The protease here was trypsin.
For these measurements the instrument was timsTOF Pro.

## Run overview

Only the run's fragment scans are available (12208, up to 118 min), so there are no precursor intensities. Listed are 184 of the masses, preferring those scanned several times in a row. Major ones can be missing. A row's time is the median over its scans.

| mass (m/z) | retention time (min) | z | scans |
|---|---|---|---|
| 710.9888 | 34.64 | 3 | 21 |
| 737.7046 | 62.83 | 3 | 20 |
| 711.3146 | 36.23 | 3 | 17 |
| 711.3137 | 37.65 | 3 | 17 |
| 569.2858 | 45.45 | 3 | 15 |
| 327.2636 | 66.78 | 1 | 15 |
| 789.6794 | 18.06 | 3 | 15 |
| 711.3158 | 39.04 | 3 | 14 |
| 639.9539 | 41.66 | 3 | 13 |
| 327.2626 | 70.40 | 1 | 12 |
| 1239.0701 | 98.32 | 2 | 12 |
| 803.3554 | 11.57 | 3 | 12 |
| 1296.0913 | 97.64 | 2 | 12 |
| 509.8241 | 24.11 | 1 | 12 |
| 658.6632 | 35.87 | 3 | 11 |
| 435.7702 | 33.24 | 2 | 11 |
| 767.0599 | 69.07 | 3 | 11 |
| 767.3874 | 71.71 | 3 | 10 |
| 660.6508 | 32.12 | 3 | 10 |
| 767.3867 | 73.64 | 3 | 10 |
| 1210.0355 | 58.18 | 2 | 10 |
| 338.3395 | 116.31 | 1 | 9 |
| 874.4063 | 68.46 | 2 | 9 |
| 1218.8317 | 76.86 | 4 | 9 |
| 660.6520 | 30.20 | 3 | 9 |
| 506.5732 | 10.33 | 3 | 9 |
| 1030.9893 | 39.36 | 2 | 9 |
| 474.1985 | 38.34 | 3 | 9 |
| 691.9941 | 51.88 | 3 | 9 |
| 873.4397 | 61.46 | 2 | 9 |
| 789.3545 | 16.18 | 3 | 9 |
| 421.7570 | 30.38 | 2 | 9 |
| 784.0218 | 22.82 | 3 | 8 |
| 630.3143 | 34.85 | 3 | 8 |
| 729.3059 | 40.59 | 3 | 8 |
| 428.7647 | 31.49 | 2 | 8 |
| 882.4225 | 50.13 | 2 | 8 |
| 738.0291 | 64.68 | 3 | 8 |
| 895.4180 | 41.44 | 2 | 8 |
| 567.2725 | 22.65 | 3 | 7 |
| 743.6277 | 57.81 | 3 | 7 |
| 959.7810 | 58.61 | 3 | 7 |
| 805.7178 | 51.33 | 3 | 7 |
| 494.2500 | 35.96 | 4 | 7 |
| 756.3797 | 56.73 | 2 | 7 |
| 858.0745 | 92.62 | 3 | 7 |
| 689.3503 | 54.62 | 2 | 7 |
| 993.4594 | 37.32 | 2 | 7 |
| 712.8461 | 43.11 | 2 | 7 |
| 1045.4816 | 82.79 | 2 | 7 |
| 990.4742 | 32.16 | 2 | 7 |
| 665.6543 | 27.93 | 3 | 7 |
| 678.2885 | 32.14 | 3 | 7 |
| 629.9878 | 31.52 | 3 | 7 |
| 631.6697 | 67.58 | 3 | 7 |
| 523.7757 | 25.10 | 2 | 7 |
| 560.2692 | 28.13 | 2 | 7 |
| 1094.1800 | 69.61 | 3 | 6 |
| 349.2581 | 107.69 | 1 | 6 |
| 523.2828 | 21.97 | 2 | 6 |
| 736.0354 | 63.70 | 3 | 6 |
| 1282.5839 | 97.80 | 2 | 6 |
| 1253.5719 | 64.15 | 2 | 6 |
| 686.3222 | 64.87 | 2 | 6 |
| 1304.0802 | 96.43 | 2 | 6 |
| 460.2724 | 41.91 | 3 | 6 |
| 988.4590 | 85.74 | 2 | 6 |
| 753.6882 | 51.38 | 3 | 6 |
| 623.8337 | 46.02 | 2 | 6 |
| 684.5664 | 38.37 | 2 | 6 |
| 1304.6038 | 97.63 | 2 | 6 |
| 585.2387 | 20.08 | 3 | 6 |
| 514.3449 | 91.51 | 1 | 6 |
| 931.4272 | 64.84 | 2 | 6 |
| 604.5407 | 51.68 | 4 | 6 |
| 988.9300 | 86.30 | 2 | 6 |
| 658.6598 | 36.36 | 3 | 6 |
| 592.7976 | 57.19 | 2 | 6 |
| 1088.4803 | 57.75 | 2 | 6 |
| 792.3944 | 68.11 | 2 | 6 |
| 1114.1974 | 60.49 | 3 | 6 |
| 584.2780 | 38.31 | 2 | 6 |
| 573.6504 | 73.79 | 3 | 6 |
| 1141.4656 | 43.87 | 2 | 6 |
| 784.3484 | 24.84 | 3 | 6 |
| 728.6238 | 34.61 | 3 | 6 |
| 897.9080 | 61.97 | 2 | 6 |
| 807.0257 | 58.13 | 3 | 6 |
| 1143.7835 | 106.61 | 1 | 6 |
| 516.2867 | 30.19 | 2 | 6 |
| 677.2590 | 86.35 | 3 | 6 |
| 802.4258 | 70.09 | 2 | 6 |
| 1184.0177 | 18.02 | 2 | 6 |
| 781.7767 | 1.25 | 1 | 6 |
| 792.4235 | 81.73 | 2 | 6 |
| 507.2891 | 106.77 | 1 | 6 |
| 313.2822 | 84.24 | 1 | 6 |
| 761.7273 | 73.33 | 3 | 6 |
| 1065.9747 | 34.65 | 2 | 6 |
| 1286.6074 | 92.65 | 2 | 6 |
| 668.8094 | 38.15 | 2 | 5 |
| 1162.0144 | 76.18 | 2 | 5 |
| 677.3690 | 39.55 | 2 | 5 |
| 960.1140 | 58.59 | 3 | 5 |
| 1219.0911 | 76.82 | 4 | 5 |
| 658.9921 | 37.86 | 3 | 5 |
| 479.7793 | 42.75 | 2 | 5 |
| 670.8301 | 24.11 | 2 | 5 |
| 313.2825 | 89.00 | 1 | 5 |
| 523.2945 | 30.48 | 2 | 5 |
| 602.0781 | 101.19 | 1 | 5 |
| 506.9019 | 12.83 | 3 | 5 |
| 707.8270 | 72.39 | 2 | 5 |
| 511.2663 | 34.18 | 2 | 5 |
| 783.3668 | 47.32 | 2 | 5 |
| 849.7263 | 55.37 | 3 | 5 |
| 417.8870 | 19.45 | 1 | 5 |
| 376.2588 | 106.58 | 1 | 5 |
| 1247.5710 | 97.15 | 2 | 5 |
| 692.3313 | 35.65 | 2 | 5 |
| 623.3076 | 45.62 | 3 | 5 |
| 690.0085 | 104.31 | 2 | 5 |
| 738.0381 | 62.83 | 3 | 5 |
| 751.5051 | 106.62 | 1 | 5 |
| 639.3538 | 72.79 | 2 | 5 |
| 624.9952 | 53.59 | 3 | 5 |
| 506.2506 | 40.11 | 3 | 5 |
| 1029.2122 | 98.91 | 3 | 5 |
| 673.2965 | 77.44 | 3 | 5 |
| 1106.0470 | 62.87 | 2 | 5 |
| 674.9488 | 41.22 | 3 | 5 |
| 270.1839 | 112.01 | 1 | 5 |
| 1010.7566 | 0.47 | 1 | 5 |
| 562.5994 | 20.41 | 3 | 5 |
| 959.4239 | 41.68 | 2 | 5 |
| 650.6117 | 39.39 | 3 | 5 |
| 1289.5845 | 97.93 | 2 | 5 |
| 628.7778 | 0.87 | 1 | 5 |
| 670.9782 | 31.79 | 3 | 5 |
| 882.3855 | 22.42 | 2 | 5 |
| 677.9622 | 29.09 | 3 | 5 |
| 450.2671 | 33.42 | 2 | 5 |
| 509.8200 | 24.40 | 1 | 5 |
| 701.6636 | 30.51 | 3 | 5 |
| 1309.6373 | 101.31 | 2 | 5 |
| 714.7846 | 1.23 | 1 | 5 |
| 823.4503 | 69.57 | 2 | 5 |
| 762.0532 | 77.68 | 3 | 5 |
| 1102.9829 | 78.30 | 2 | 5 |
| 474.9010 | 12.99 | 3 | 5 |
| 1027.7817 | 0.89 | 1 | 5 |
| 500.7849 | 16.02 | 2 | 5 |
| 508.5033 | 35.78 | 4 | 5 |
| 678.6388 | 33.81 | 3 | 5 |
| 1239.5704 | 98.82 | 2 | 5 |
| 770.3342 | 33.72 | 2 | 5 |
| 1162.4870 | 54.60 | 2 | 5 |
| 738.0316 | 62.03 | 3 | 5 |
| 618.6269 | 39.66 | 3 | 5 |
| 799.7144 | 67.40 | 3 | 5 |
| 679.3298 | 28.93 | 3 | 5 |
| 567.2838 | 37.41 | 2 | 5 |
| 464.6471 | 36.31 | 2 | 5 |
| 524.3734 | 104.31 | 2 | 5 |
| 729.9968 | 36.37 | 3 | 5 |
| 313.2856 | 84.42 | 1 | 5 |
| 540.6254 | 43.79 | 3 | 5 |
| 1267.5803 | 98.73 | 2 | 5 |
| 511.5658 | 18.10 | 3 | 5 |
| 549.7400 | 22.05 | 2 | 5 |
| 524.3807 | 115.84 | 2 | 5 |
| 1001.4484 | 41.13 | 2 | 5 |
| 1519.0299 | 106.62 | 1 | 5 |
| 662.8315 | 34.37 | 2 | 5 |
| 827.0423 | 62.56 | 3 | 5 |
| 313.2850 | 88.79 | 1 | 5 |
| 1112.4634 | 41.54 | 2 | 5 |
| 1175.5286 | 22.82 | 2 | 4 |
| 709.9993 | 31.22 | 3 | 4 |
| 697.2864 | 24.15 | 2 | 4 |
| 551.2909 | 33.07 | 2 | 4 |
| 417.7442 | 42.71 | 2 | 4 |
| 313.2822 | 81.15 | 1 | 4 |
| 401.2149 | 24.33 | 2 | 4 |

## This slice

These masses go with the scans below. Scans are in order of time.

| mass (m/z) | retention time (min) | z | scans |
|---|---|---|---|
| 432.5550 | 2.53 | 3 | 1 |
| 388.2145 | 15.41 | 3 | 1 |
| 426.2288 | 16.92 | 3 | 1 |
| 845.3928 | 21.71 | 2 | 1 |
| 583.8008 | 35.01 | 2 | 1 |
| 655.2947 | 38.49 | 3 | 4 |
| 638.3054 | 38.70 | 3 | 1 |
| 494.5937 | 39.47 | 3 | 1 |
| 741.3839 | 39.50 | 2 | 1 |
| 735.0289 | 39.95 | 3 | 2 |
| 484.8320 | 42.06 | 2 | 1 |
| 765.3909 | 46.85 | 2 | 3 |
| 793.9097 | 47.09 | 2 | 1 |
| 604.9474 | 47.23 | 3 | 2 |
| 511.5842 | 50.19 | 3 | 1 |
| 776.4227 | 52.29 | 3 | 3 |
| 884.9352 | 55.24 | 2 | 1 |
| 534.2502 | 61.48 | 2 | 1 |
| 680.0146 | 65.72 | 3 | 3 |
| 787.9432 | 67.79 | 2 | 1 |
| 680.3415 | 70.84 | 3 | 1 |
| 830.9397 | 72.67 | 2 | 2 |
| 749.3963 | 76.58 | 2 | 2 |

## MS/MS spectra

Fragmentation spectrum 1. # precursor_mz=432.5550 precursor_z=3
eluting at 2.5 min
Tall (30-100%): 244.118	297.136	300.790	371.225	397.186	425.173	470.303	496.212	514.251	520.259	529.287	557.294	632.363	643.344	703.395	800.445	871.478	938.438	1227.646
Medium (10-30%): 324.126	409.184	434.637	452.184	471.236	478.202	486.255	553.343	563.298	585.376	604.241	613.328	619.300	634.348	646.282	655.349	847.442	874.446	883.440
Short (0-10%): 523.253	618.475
Possible peptides:
* HADTAPAKVEEK (prob. 90%)
Assignments: {"800.445": "y(7)", "425.173": "b(4)", "632.363": "y(5)", "496.212": "b(5)", "703.395": "y(6)", "871.478": "y(8)", "297.136": "b(6)^2", "244.118": "y(4)-17^2", "486.255": "y(4)-18", "324.126": "b(3)", "646.282": "b(7)-18", "874.446": "b(9)-17", "478.202": "b(5)-18"}

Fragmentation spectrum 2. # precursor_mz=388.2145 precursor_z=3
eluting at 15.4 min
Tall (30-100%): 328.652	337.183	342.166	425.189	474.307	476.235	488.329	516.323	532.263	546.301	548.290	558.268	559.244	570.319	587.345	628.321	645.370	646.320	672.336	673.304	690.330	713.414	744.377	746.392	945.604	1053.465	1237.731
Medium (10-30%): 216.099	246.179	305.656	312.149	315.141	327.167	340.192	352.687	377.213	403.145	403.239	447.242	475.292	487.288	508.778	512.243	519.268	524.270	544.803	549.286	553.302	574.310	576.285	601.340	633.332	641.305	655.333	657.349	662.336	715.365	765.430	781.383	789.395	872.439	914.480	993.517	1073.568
Possible peptides:
* GNRFTNVQVK (prob. 98%)
Assignments: {"690.330": "b(6)", "587.345": "y(5)", "548.290": "a(5)", "558.268": "b(5)-18", "673.304": "b(6)-17", "570.319": "y(5)-17", "246.179": "y(2)", "789.395": "b(7)", "662.336": "a(6)", "576.285": "b(5)", "553.302": "y(9)^2"}

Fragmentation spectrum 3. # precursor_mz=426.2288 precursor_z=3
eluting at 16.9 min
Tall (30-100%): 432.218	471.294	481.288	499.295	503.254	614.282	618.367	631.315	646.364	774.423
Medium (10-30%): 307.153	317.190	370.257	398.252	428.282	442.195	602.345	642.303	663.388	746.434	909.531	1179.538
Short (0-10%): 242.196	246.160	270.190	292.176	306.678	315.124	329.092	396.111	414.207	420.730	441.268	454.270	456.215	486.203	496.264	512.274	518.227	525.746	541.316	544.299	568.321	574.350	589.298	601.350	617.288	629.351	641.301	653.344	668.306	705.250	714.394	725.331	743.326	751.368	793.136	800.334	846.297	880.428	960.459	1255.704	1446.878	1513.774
Possible peptides:
* RIQTFQADAAR (prob. 99%)
Assignments: {"503.254": "y(5)", "631.315": "y(6)", "646.364": "b(5)", "499.295": "b(4)", "614.282": "y(6)-17", "481.288": "b(4)-18", "618.367": "a(5)", "432.218": "y(4)", "774.423": "b(6)", "317.190": "y(3)", "398.252": "b(3)", "307.153": "y(6)-18^2", "370.257": "a(3)", "414.207": "y(4)-18", "246.160": "y(2)", "270.190": "b(2)", "242.196": "a(2)"}

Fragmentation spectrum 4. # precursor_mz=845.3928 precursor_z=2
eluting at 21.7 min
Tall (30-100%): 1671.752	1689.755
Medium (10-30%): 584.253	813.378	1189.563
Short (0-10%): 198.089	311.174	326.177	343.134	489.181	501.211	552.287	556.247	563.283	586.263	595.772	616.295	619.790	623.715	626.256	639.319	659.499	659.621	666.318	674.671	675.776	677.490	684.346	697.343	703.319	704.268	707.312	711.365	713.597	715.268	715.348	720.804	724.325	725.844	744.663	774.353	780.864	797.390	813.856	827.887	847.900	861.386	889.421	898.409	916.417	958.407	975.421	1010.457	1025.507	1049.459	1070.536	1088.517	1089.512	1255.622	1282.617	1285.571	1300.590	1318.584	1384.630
Possible peptides:
* ELEETLNSASAHNM[Oxidation]K (prob. 99%)
Assignments: {"1189.563": "y(11)", "584.253": "b(5)-18", "975.421": "y(9)", "697.343": "b(6)-18", "774.353": "y(7)", "1300.590": "y(12)-18", "898.409": "b(8)-18", "861.386": "y(8)", "958.407": "y(9)-17", "1318.584": "y(12)", "616.295": "y(5)", "703.319": "y(6)", "724.325": "y(13)^2", "780.864": "y(14)^2", "797.390": "y(8)-64", "916.417": "b(8)", "639.319": "y(6)-64", "715.348": "b(6)", "501.211": "b(4)", "1088.517": "y(10)", "552.287": "y(5)-64"}

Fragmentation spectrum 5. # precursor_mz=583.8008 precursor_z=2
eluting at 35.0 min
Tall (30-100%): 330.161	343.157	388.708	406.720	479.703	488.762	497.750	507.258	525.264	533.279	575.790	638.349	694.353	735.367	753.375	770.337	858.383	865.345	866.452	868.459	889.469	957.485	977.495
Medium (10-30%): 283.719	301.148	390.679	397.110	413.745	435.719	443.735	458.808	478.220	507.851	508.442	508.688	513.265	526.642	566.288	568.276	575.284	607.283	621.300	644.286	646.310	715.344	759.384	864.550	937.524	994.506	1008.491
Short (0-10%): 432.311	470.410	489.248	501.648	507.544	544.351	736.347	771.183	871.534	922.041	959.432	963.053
Possible peptides:
* TAQIDLNYTK (prob. 99%)
Assignments: {"488.762": "y(8)-18^2", "753.375": "y(6)", "638.349": "y(5)", "735.367": "y(6)-18", "533.279": "y(9)^2", "866.452": "y(7)", "977.495": "y(8)-17", "507.258": "y(4)-18", "525.264": "y(4)", "343.157": "internal DLN", "994.506": "y(8)", "301.148": "b(3)", "575.284": "precursor-17^2", "489.248": "y(8)-17^2", "736.347": "y(6)-17"}

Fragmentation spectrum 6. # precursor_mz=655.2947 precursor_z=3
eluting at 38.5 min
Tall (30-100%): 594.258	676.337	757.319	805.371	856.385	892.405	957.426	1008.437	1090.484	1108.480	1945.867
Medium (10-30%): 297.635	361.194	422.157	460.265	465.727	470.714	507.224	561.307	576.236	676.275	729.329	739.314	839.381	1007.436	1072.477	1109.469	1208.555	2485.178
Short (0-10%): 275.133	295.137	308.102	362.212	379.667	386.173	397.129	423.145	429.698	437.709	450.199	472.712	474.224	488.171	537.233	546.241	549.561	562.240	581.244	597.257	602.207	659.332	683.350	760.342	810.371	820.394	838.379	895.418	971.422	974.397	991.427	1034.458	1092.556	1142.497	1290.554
Possible peptides:
* HPTNSGYVTDSEDTVWR (prob. 99%)
Assignments: {"757.319": "b(7)", "892.405": "y(7)", "1108.480": "y(9)", "856.385": "b(8)", "805.371": "y(6)", "594.258": "b(6)", "676.337": "y(5)", "957.426": "b(9)", "1090.484": "y(9)-18", "739.314": "b(7)-18", "561.307": "y(4)", "1007.436": "y(8)", "470.714": "b(9)-17^2", "460.265": "y(3)", "729.329": "a(7)", "1072.477": "b(10)", "361.194": "y(2)", "576.236": "b(6)-18", "297.635": "b(6)^2", "437.709": "y(7)-18^2", "537.233": "b(5)", "838.379": "b(8)-18", "450.199": "b(4)", "546.241": "y(9)-17^2"}

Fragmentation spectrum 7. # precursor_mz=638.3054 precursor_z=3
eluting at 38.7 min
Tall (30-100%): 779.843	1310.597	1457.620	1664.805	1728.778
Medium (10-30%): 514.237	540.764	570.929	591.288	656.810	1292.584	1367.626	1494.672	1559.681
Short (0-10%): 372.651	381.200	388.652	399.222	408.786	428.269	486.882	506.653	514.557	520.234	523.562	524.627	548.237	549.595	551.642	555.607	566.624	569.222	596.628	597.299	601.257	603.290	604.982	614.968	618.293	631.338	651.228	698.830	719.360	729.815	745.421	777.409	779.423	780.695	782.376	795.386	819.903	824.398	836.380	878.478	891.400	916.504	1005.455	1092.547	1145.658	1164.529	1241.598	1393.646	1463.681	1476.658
Possible peptides:
* ALGLTM[Oxidation]ETGDFGGTRSQR (prob. 99%)
Assignments: {"1728.778": "y(16)", "779.843": "y(14)^2", "1457.620": "y(13)", "1310.597": "y(12)", "591.288": "y(11)^2", "1494.672": "y(14)-64", "1367.626": "b(14)", "1292.584": "y(12)-18", "540.764": "y(10)^2", "836.380": "y(15)^2", "1164.529": "y(11)-17", "381.200": "y(7)^2", "1005.455": "b(10)"}

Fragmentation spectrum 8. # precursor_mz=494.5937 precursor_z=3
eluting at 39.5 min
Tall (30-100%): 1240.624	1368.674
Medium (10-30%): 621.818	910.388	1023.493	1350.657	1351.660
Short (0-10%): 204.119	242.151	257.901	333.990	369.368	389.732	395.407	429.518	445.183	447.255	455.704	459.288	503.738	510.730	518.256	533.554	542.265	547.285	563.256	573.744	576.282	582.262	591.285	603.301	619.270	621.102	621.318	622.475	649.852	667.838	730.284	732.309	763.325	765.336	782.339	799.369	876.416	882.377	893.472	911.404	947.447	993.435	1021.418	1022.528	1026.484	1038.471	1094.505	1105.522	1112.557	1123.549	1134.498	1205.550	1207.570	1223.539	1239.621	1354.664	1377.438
Possible peptides:
* LQFAEDRYQIAK (prob. 99%)
Assignments: {"1240.624": "y(10)", "1368.674": "y(11)", "1351.660": "y(11)-17", "1350.657": "y(11)-18", "1023.493": "b(8)", "547.285": "y(9)^2", "563.256": "internal DRYQ", "242.151": "b(2)", "893.472": "y(7)", "503.738": "b(8)-17^2", "459.288": "y(4)", "1022.528": "y(8)", "389.732": "y(6)^2", "576.282": "b(9)^2"}

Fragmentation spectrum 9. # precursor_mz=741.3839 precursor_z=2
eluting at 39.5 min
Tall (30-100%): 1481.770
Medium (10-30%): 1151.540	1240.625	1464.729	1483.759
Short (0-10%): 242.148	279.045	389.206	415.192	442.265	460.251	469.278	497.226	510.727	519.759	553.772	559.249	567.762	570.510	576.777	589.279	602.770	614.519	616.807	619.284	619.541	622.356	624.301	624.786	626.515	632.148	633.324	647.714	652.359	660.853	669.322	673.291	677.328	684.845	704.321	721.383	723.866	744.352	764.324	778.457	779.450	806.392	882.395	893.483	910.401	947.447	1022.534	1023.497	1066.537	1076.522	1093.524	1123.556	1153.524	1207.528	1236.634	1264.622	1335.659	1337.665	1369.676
Same neutral mass as scan 8, at another charge and at about the same time. Shared peaks include scan 8's b(2), b(8), y(7), y(8) and y(10).
Possible peptides:
* LQFAEDRYQIAK (prob. 99%)
Assignments: {"1481.770": "precursor", "1240.625": "y(10)", "1151.540": "b(9)", "1076.522": "y(9)-17", "893.483": "y(7)", "684.845": "y(11)^2", "1264.622": "b(10)", "1335.659": "b(11)", "1022.534": "y(8)", "242.148": "b(2)", "778.457": "y(6)", "704.321": "b(6)", "460.251": "b(4)", "1236.634": "a(10)", "624.301": "b(10)-17^2", "622.356": "y(5)", "567.762": "b(9)-17^2", "1023.497": "b(8)", "442.265": "y(4)-17"}

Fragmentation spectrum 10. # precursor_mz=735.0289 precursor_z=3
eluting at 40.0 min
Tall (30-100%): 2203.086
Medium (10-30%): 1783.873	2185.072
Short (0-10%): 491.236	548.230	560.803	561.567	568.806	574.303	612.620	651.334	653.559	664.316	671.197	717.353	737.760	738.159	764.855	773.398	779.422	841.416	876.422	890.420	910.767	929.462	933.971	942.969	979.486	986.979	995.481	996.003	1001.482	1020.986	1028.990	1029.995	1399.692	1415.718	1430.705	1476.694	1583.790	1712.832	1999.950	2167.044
Possible peptides:
* GRPIYADAFRPGNPAEATDGK (prob. 99%)
Assignments: {"2203.086": "precursor", "1783.873": "b(17)", "1999.950": "b(19)", "1415.718": "b(13)", "1430.705": "y(14)", "1583.790": "b(15)", "1712.832": "b(16)", "995.481": "y(19)^2", "574.303": "b(10)^2", "773.398": "b(7)", "651.334": "b(12)^2", "890.420": "y(17)^2", "491.236": "y(5)", "942.969": "b(18)^2", "986.979": "y(19)-17^2", "933.971": "b(18)-18^2", "1028.990": "b(20)^2", "764.855": "y(15)-17^2"}

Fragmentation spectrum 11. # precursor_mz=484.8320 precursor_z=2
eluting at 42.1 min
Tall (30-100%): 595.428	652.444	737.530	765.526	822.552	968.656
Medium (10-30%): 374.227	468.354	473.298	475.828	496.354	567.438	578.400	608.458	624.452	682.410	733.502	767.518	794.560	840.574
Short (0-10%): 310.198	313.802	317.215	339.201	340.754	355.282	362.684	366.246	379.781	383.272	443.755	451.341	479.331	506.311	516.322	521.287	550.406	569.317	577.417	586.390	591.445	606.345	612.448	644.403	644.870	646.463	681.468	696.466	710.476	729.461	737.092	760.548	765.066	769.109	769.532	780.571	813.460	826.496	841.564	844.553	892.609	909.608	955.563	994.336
Possible peptides:
* RILLVGLGK (prob. 99%)
Assignments: {"968.656": "precursor", "737.530": "a(7)", "652.444": "b(6)", "765.526": "b(7)", "822.552": "b(8)", "595.428": "b(5)", "496.354": "b(4)", "578.400": "b(5)-17", "624.452": "a(6)", "475.828": "precursor-18^2", "473.298": "y(5)", "479.331": "b(4)-17", "577.417": "b(5)-18", "355.282": "a(3)", "383.272": "b(3)", "586.390": "y(6)", "317.215": "y(3)", "366.246": "b(3)-17"}

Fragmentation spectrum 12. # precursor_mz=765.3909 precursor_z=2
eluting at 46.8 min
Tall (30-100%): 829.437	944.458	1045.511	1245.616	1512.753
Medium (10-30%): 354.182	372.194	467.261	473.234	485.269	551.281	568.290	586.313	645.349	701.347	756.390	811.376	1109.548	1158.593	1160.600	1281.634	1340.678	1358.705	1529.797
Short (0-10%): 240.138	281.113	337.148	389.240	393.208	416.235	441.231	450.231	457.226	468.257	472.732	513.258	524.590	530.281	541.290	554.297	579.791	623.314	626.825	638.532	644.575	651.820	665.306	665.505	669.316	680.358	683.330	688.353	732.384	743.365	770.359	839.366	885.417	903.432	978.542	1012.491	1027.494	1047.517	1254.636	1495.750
Possible peptides:
* GNLSLTDPSAANIEK (prob. 99%)
Assignments: {"829.437": "y(8)", "1045.511": "y(10)", "944.458": "y(9)", "1245.616": "y(12)", "354.182": "b(4)-18", "1158.593": "y(11)", "586.313": "b(6)", "756.390": "precursor-18^2", "1358.705": "y(13)", "372.194": "b(4)", "467.261": "b(5)-18", "645.349": "y(6)", "485.269": "b(5)", "701.347": "b(7)", "1340.678": "y(13)-18", "1254.636": "b(13)", "623.314": "y(12)^2", "885.417": "b(9)", "579.791": "y(11)^2", "1027.494": "b(11)", "683.330": "b(7)-18", "472.732": "y(9)^2", "732.384": "y(7)", "389.240": "y(3)"}

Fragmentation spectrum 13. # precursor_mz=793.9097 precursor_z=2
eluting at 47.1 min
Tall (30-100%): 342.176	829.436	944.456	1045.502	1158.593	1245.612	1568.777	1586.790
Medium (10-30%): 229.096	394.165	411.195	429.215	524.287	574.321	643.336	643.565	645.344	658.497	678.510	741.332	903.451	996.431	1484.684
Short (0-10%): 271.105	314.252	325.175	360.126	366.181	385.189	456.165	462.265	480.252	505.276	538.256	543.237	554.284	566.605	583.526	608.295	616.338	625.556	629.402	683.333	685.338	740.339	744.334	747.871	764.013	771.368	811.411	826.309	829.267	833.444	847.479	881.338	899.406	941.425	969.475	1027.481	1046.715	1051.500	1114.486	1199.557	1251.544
Possible peptides:
* [Carbamidomethyl]-GNLSLTDPSAANIEK (prob. 35%)
* other (prob. 65%)
Assignments: {"1245.612": "y(12)", "1045.502": "y(10)", "829.436": "y(8)", "944.456": "y(9)", "1158.593": "y(11)", "1586.790": "precursor", "342.176": "b(3)", "741.332": "b(7)-17", "429.215": "b(4)", "411.195": "b(4)-18", "643.336": "b(6)", "645.344": "y(6)", "524.287": "b(5)-18", "574.321": "y(5)", "229.096": "b(2)", "740.339": "b(7)-18", "811.411": "y(8)-18", "1027.481": "y(10)-18"}

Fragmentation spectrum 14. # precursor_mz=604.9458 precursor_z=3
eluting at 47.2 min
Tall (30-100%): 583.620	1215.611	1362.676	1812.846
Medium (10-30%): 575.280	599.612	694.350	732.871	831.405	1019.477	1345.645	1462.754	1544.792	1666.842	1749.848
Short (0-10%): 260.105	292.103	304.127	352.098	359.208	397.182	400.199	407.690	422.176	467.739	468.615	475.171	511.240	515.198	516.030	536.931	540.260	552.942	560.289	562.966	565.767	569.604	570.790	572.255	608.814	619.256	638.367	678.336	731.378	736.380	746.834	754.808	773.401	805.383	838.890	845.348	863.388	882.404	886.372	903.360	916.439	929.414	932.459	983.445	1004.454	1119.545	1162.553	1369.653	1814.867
Possible peptides:
* M[Oxidation]GM[Oxidation]VFPVSTHNYELR (prob. 99%)
Assignments: {"1215.611": "y(10)", "1362.676": "y(11)", "1812.846": "precursor", "583.620": "precursor-64^3", "694.350": "y(5)", "1345.645": "y(11)-17", "1019.477": "y(8)", "831.405": "y(6)", "536.931": "y(13)^3", "407.690": "y(6)-17^2", "932.459": "y(7)", "352.098": "b(3)", "754.808": "b(13)-17^2", "731.378": "y(12)^2", "863.388": "b(8)-18"}

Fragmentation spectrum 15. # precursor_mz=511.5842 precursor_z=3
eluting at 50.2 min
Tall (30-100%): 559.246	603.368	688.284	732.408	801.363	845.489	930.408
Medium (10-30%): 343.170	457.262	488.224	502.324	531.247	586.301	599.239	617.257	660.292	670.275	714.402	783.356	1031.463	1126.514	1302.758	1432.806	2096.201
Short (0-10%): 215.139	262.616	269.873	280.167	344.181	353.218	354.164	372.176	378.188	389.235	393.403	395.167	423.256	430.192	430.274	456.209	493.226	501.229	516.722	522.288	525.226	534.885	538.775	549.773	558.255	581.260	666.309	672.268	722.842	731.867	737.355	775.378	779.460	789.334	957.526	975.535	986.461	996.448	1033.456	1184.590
Possible peptides:
* ADRSEELETLLEK (prob. 90%)
Assignments: {"688.284": "b(6)", "732.408": "y(6)", "603.368": "y(5)", "801.363": "b(7)", "559.246": "b(5)", "930.408": "b(8)", "845.489": "y(7)", "660.292": "a(6)", "714.402": "y(6)-18", "531.247": "a(5)", "783.356": "b(7)-18", "502.324": "y(4)", "670.275": "b(6)-18", "343.170": "b(3)", "457.262": "internal LETL", "1031.463": "b(9)", "1126.514": "b(10)-18", "423.256": "y(7)^2", "344.181": "internal LET", "354.164": "internal EEL-18", "389.235": "y(3)", "957.526": "y(8)-17", "372.176": "internal EEL", "215.139": "internal TL"}

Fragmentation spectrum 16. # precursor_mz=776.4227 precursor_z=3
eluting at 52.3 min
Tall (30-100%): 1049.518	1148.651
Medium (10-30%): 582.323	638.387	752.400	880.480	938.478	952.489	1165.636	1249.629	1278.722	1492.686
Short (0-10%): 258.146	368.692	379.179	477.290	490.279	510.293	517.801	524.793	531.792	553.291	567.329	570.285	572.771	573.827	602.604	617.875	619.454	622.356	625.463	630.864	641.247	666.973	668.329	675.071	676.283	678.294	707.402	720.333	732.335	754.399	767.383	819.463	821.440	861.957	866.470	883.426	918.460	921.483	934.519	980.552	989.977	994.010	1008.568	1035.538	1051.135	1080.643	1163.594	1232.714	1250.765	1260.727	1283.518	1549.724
Possible peptides:
* LVKPAEQNVVSIPAEYNTVQK (prob. 90%)
Assignments: {"1049.518": "y(9)", "1148.651": "b(11)-17", "880.480": "b(8)", "1278.722": "b(12)", "1249.629": "y(11)", "952.489": "y(8)", "638.387": "b(6)", "752.400": "y(6)", "1165.636": "b(11)", "630.864": "b(12)-18^2", "490.279": "b(9)^2", "994.010": "y(18)^2", "1260.727": "b(12)-18", "918.460": "b(17)-17^2", "258.146": "y(2)-17"}

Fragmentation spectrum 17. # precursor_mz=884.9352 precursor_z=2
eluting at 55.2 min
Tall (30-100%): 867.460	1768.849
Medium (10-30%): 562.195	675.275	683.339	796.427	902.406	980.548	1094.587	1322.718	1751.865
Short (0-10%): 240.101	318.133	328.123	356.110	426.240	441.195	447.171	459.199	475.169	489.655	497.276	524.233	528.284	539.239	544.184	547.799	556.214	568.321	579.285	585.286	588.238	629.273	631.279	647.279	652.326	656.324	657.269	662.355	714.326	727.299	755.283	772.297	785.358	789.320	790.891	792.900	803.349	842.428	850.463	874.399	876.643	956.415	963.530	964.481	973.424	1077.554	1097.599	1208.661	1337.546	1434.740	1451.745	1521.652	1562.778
Possible peptides:
* STEEDINLALDAAHAAK (prob. 99%)
Assignments: {"1768.849": "precursor", "867.460": "y(9)", "796.427": "y(8)", "1094.587": "y(11)", "980.548": "y(10)", "683.339": "y(7)", "562.195": "b(5)", "902.406": "b(8)", "675.275": "b(6)", "1322.718": "y(13)", "657.269": "b(6)-18", "789.320": "b(7)", "790.891": "y(15)^2", "568.321": "y(6)", "956.415": "b(9)-17", "497.276": "y(5)", "1434.740": "y(14)-17", "772.297": "b(7)-17", "426.240": "y(4)", "1562.778": "y(15)-18", "318.133": "b(3)", "1077.554": "y(11)-17", "544.184": "b(5)-18", "973.424": "b(9)", "1451.745": "y(14)", "447.171": "b(4)", "963.530": "y(10)-17", "547.799": "y(11)^2"}

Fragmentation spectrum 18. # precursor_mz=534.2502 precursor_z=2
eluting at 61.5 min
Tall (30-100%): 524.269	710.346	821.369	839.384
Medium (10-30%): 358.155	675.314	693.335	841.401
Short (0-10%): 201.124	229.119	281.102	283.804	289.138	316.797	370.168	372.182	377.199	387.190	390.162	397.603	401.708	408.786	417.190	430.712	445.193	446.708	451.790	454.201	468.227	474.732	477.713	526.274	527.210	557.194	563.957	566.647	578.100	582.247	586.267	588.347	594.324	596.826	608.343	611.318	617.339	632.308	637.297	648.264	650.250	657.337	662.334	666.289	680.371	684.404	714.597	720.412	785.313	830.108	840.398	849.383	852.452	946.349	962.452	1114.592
Possible peptides:
* DLEWFETK (prob. 95%)
Assignments: {"710.346": "y(5)", "839.384": "y(6)", "821.369": "y(6)-18", "524.269": "y(4)", "358.155": "b(3)", "229.119": "b(2)", "201.124": "a(2)", "468.227": "y(7)-17^2", "377.199": "y(3)"}

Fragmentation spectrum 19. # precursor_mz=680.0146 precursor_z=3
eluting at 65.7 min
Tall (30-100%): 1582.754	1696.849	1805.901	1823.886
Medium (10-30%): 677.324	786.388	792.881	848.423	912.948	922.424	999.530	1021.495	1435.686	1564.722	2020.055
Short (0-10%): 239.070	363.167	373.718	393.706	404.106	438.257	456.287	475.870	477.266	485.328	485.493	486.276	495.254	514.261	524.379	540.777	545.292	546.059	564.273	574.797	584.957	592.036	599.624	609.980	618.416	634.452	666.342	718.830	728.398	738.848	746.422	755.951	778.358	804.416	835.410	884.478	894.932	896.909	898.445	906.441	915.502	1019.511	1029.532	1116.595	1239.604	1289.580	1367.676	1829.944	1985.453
Possible peptides:
* TIQLFGRNSVSGTYGYFK (prob. 99%)
Assignments: {"1823.886": "y(16)", "1582.754": "y(14)", "1805.901": "y(16)-18", "922.424": "y(8)", "1435.686": "y(13)", "848.423": "y(15)^2", "999.530": "b(9)-18", "1564.722": "y(14)-18", "1021.495": "y(9)", "677.324": "y(5)", "456.287": "b(4)", "1019.511": "precursor^2", "778.358": "y(6)", "1116.595": "b(10)", "514.261": "y(4)"}

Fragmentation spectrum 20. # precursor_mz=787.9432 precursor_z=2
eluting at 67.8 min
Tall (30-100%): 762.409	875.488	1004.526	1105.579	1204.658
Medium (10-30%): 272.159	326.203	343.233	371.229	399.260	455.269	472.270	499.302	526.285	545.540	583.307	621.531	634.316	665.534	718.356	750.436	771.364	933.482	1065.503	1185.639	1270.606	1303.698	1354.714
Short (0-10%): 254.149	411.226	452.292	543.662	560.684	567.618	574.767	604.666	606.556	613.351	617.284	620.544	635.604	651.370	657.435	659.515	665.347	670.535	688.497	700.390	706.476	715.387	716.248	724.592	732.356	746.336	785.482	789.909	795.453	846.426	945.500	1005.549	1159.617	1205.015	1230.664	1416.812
Possible peptides:
* ASIVVTEIPYQLNK (prob. 99%)
Assignments: {"762.409": "y(6)", "1105.579": "y(9)", "1204.658": "y(10)", "1004.526": "y(8)", "875.488": "y(7)", "371.229": "b(4)", "343.233": "a(4)", "1303.698": "y(11)", "272.159": "b(3)", "399.260": "internal SIVV", "665.347": "y(5)", "254.149": "b(3)-18", "700.390": "b(7)", "452.292": "b(5)-18", "795.453": "b(8)-18", "1416.812": "y(12)"}

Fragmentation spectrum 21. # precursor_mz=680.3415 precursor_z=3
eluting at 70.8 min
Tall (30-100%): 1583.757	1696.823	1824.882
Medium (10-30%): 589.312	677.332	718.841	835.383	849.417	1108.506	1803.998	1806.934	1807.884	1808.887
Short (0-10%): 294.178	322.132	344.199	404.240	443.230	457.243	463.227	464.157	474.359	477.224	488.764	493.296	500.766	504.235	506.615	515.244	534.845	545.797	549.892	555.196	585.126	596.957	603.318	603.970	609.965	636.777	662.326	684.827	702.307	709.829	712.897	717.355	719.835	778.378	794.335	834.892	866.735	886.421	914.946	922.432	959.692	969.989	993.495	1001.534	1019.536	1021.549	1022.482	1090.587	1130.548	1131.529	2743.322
Compared with scan 19, the neutral mass is about 0.98 Da heavier. Shared peaks include that scan's y(5) and y(8). Shifted by that mass: scan 19's y(14) to 1583.757, y(16) to 1824.882.
Possible peptides:
* TIQLFGRN[Deamidated]SVSGTYGYFK (prob. 75%)
* other (prob. 25%)
Assignments: {"1824.882": "y(16)", "1583.757": "y(14)", "1696.823": "y(15)", "1808.887": "y(16)-17 M+1", "835.383": "y(7)", "718.841": "y(13)^2", "677.332": "y(5)", "1807.884": "y(16)-17", "500.766": "b(9)-18^2", "922.432": "y(8)", "709.829": "y(13)-18^2", "778.378": "y(6)", "457.243": "y(3)", "294.178": "y(2)"}

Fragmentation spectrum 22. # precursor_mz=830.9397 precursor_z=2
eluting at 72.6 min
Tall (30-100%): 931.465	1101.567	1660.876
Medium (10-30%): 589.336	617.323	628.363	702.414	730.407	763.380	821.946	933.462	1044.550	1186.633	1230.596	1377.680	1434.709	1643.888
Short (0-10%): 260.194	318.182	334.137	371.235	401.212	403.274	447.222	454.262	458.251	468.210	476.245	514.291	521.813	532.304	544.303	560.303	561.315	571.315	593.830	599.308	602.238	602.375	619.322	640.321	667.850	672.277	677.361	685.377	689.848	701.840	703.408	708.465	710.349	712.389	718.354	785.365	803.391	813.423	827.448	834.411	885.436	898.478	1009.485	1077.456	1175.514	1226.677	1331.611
Possible peptides:
* LIGFEGIPASTEDAIK (prob. 99%)
Assignments: {"931.465": "y(9)", "1101.567": "y(11)", "617.323": "b(6)", "730.407": "b(7)", "702.414": "a(7)", "1044.550": "y(10)", "1377.680": "y(13)", "763.380": "y(7)", "1434.709": "y(14)", "1230.596": "y(12)", "447.222": "internal IGFE", "560.303": "b(5)", "712.389": "b(7)-18", "334.137": "internal GFE", "599.308": "b(6)-18", "260.194": "y(2)", "834.411": "y(8)"}

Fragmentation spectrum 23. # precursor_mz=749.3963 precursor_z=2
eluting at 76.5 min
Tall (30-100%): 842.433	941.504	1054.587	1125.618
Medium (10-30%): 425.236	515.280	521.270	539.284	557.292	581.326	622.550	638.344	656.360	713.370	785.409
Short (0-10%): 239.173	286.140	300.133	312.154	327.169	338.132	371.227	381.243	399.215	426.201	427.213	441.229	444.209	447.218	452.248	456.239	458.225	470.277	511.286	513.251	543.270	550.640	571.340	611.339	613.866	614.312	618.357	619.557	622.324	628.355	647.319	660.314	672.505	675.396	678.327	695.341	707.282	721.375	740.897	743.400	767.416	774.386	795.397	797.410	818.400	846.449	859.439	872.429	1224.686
Possible peptides:
* GESVALVGFGTFSVK (prob. 99%)
Assignments: {"842.433": "y(8)", "1054.587": "y(10)", "1125.618": "y(11)", "941.504": "y(9)", "557.292": "b(6)", "785.409": "y(7)", "539.284": "b(6)-18", "713.370": "b(8)", "638.344": "y(6)", "656.360": "b(7)", "581.326": "y(5)", "444.209": "b(5)", "1224.686": "y(12)", "767.416": "y(7)-18", "740.897": "precursor-17^2", "371.227": "internal SVAL", "426.201": "b(5)-18"}

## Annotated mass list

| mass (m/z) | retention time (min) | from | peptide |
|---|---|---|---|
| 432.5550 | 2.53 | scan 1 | HADTAPAKVEEK |
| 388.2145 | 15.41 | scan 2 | GNRFTNVQVK |
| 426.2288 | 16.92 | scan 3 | RIQTFQADAAR |
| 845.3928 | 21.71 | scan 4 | ELEETLNSASAHNM[Oxidation]K |
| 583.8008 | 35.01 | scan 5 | TAQIDLNYTK |
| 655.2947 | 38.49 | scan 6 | HPTNSGYVTDSEDTVWR |
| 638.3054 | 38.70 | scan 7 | ALGLTM[Oxidation]ETGDFGGTRSQR |
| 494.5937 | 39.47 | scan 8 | LQFAEDRYQIAK |
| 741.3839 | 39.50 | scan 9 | LQFAEDRYQIAK |
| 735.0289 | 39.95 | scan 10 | GRPIYADAFRPGNPAEATDGK |
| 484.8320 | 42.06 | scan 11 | RILLVGLGK |
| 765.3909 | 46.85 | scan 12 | GNLSLTDPSAANIEK |
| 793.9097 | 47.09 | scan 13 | [Carbamidomethyl]-GNLSLTDPSAANIEK (only a guess) |
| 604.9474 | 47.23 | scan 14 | M[Oxidation]GM[Oxidation]VFPVSTHNYELR |
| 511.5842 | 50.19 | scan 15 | ADRSEELETLLEK |
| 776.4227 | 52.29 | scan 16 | LVKPAEQNVVSIPAEYNTVQK |
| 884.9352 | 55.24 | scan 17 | STEEDINLALDAAHAAK |
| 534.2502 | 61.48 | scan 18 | DLEWFETK |
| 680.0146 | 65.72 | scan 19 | TIQLFGRNSVSGTYGYFK |
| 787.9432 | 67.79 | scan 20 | ASIVVTEIPYQLNK |
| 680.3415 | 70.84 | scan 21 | TIQLFGRN[Deamidated]SVSGTYGYFK (uncertain) |
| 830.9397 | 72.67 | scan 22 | LIGFEGIPASTEDAIK |
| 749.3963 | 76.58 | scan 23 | GESVALVGFGTFSVK |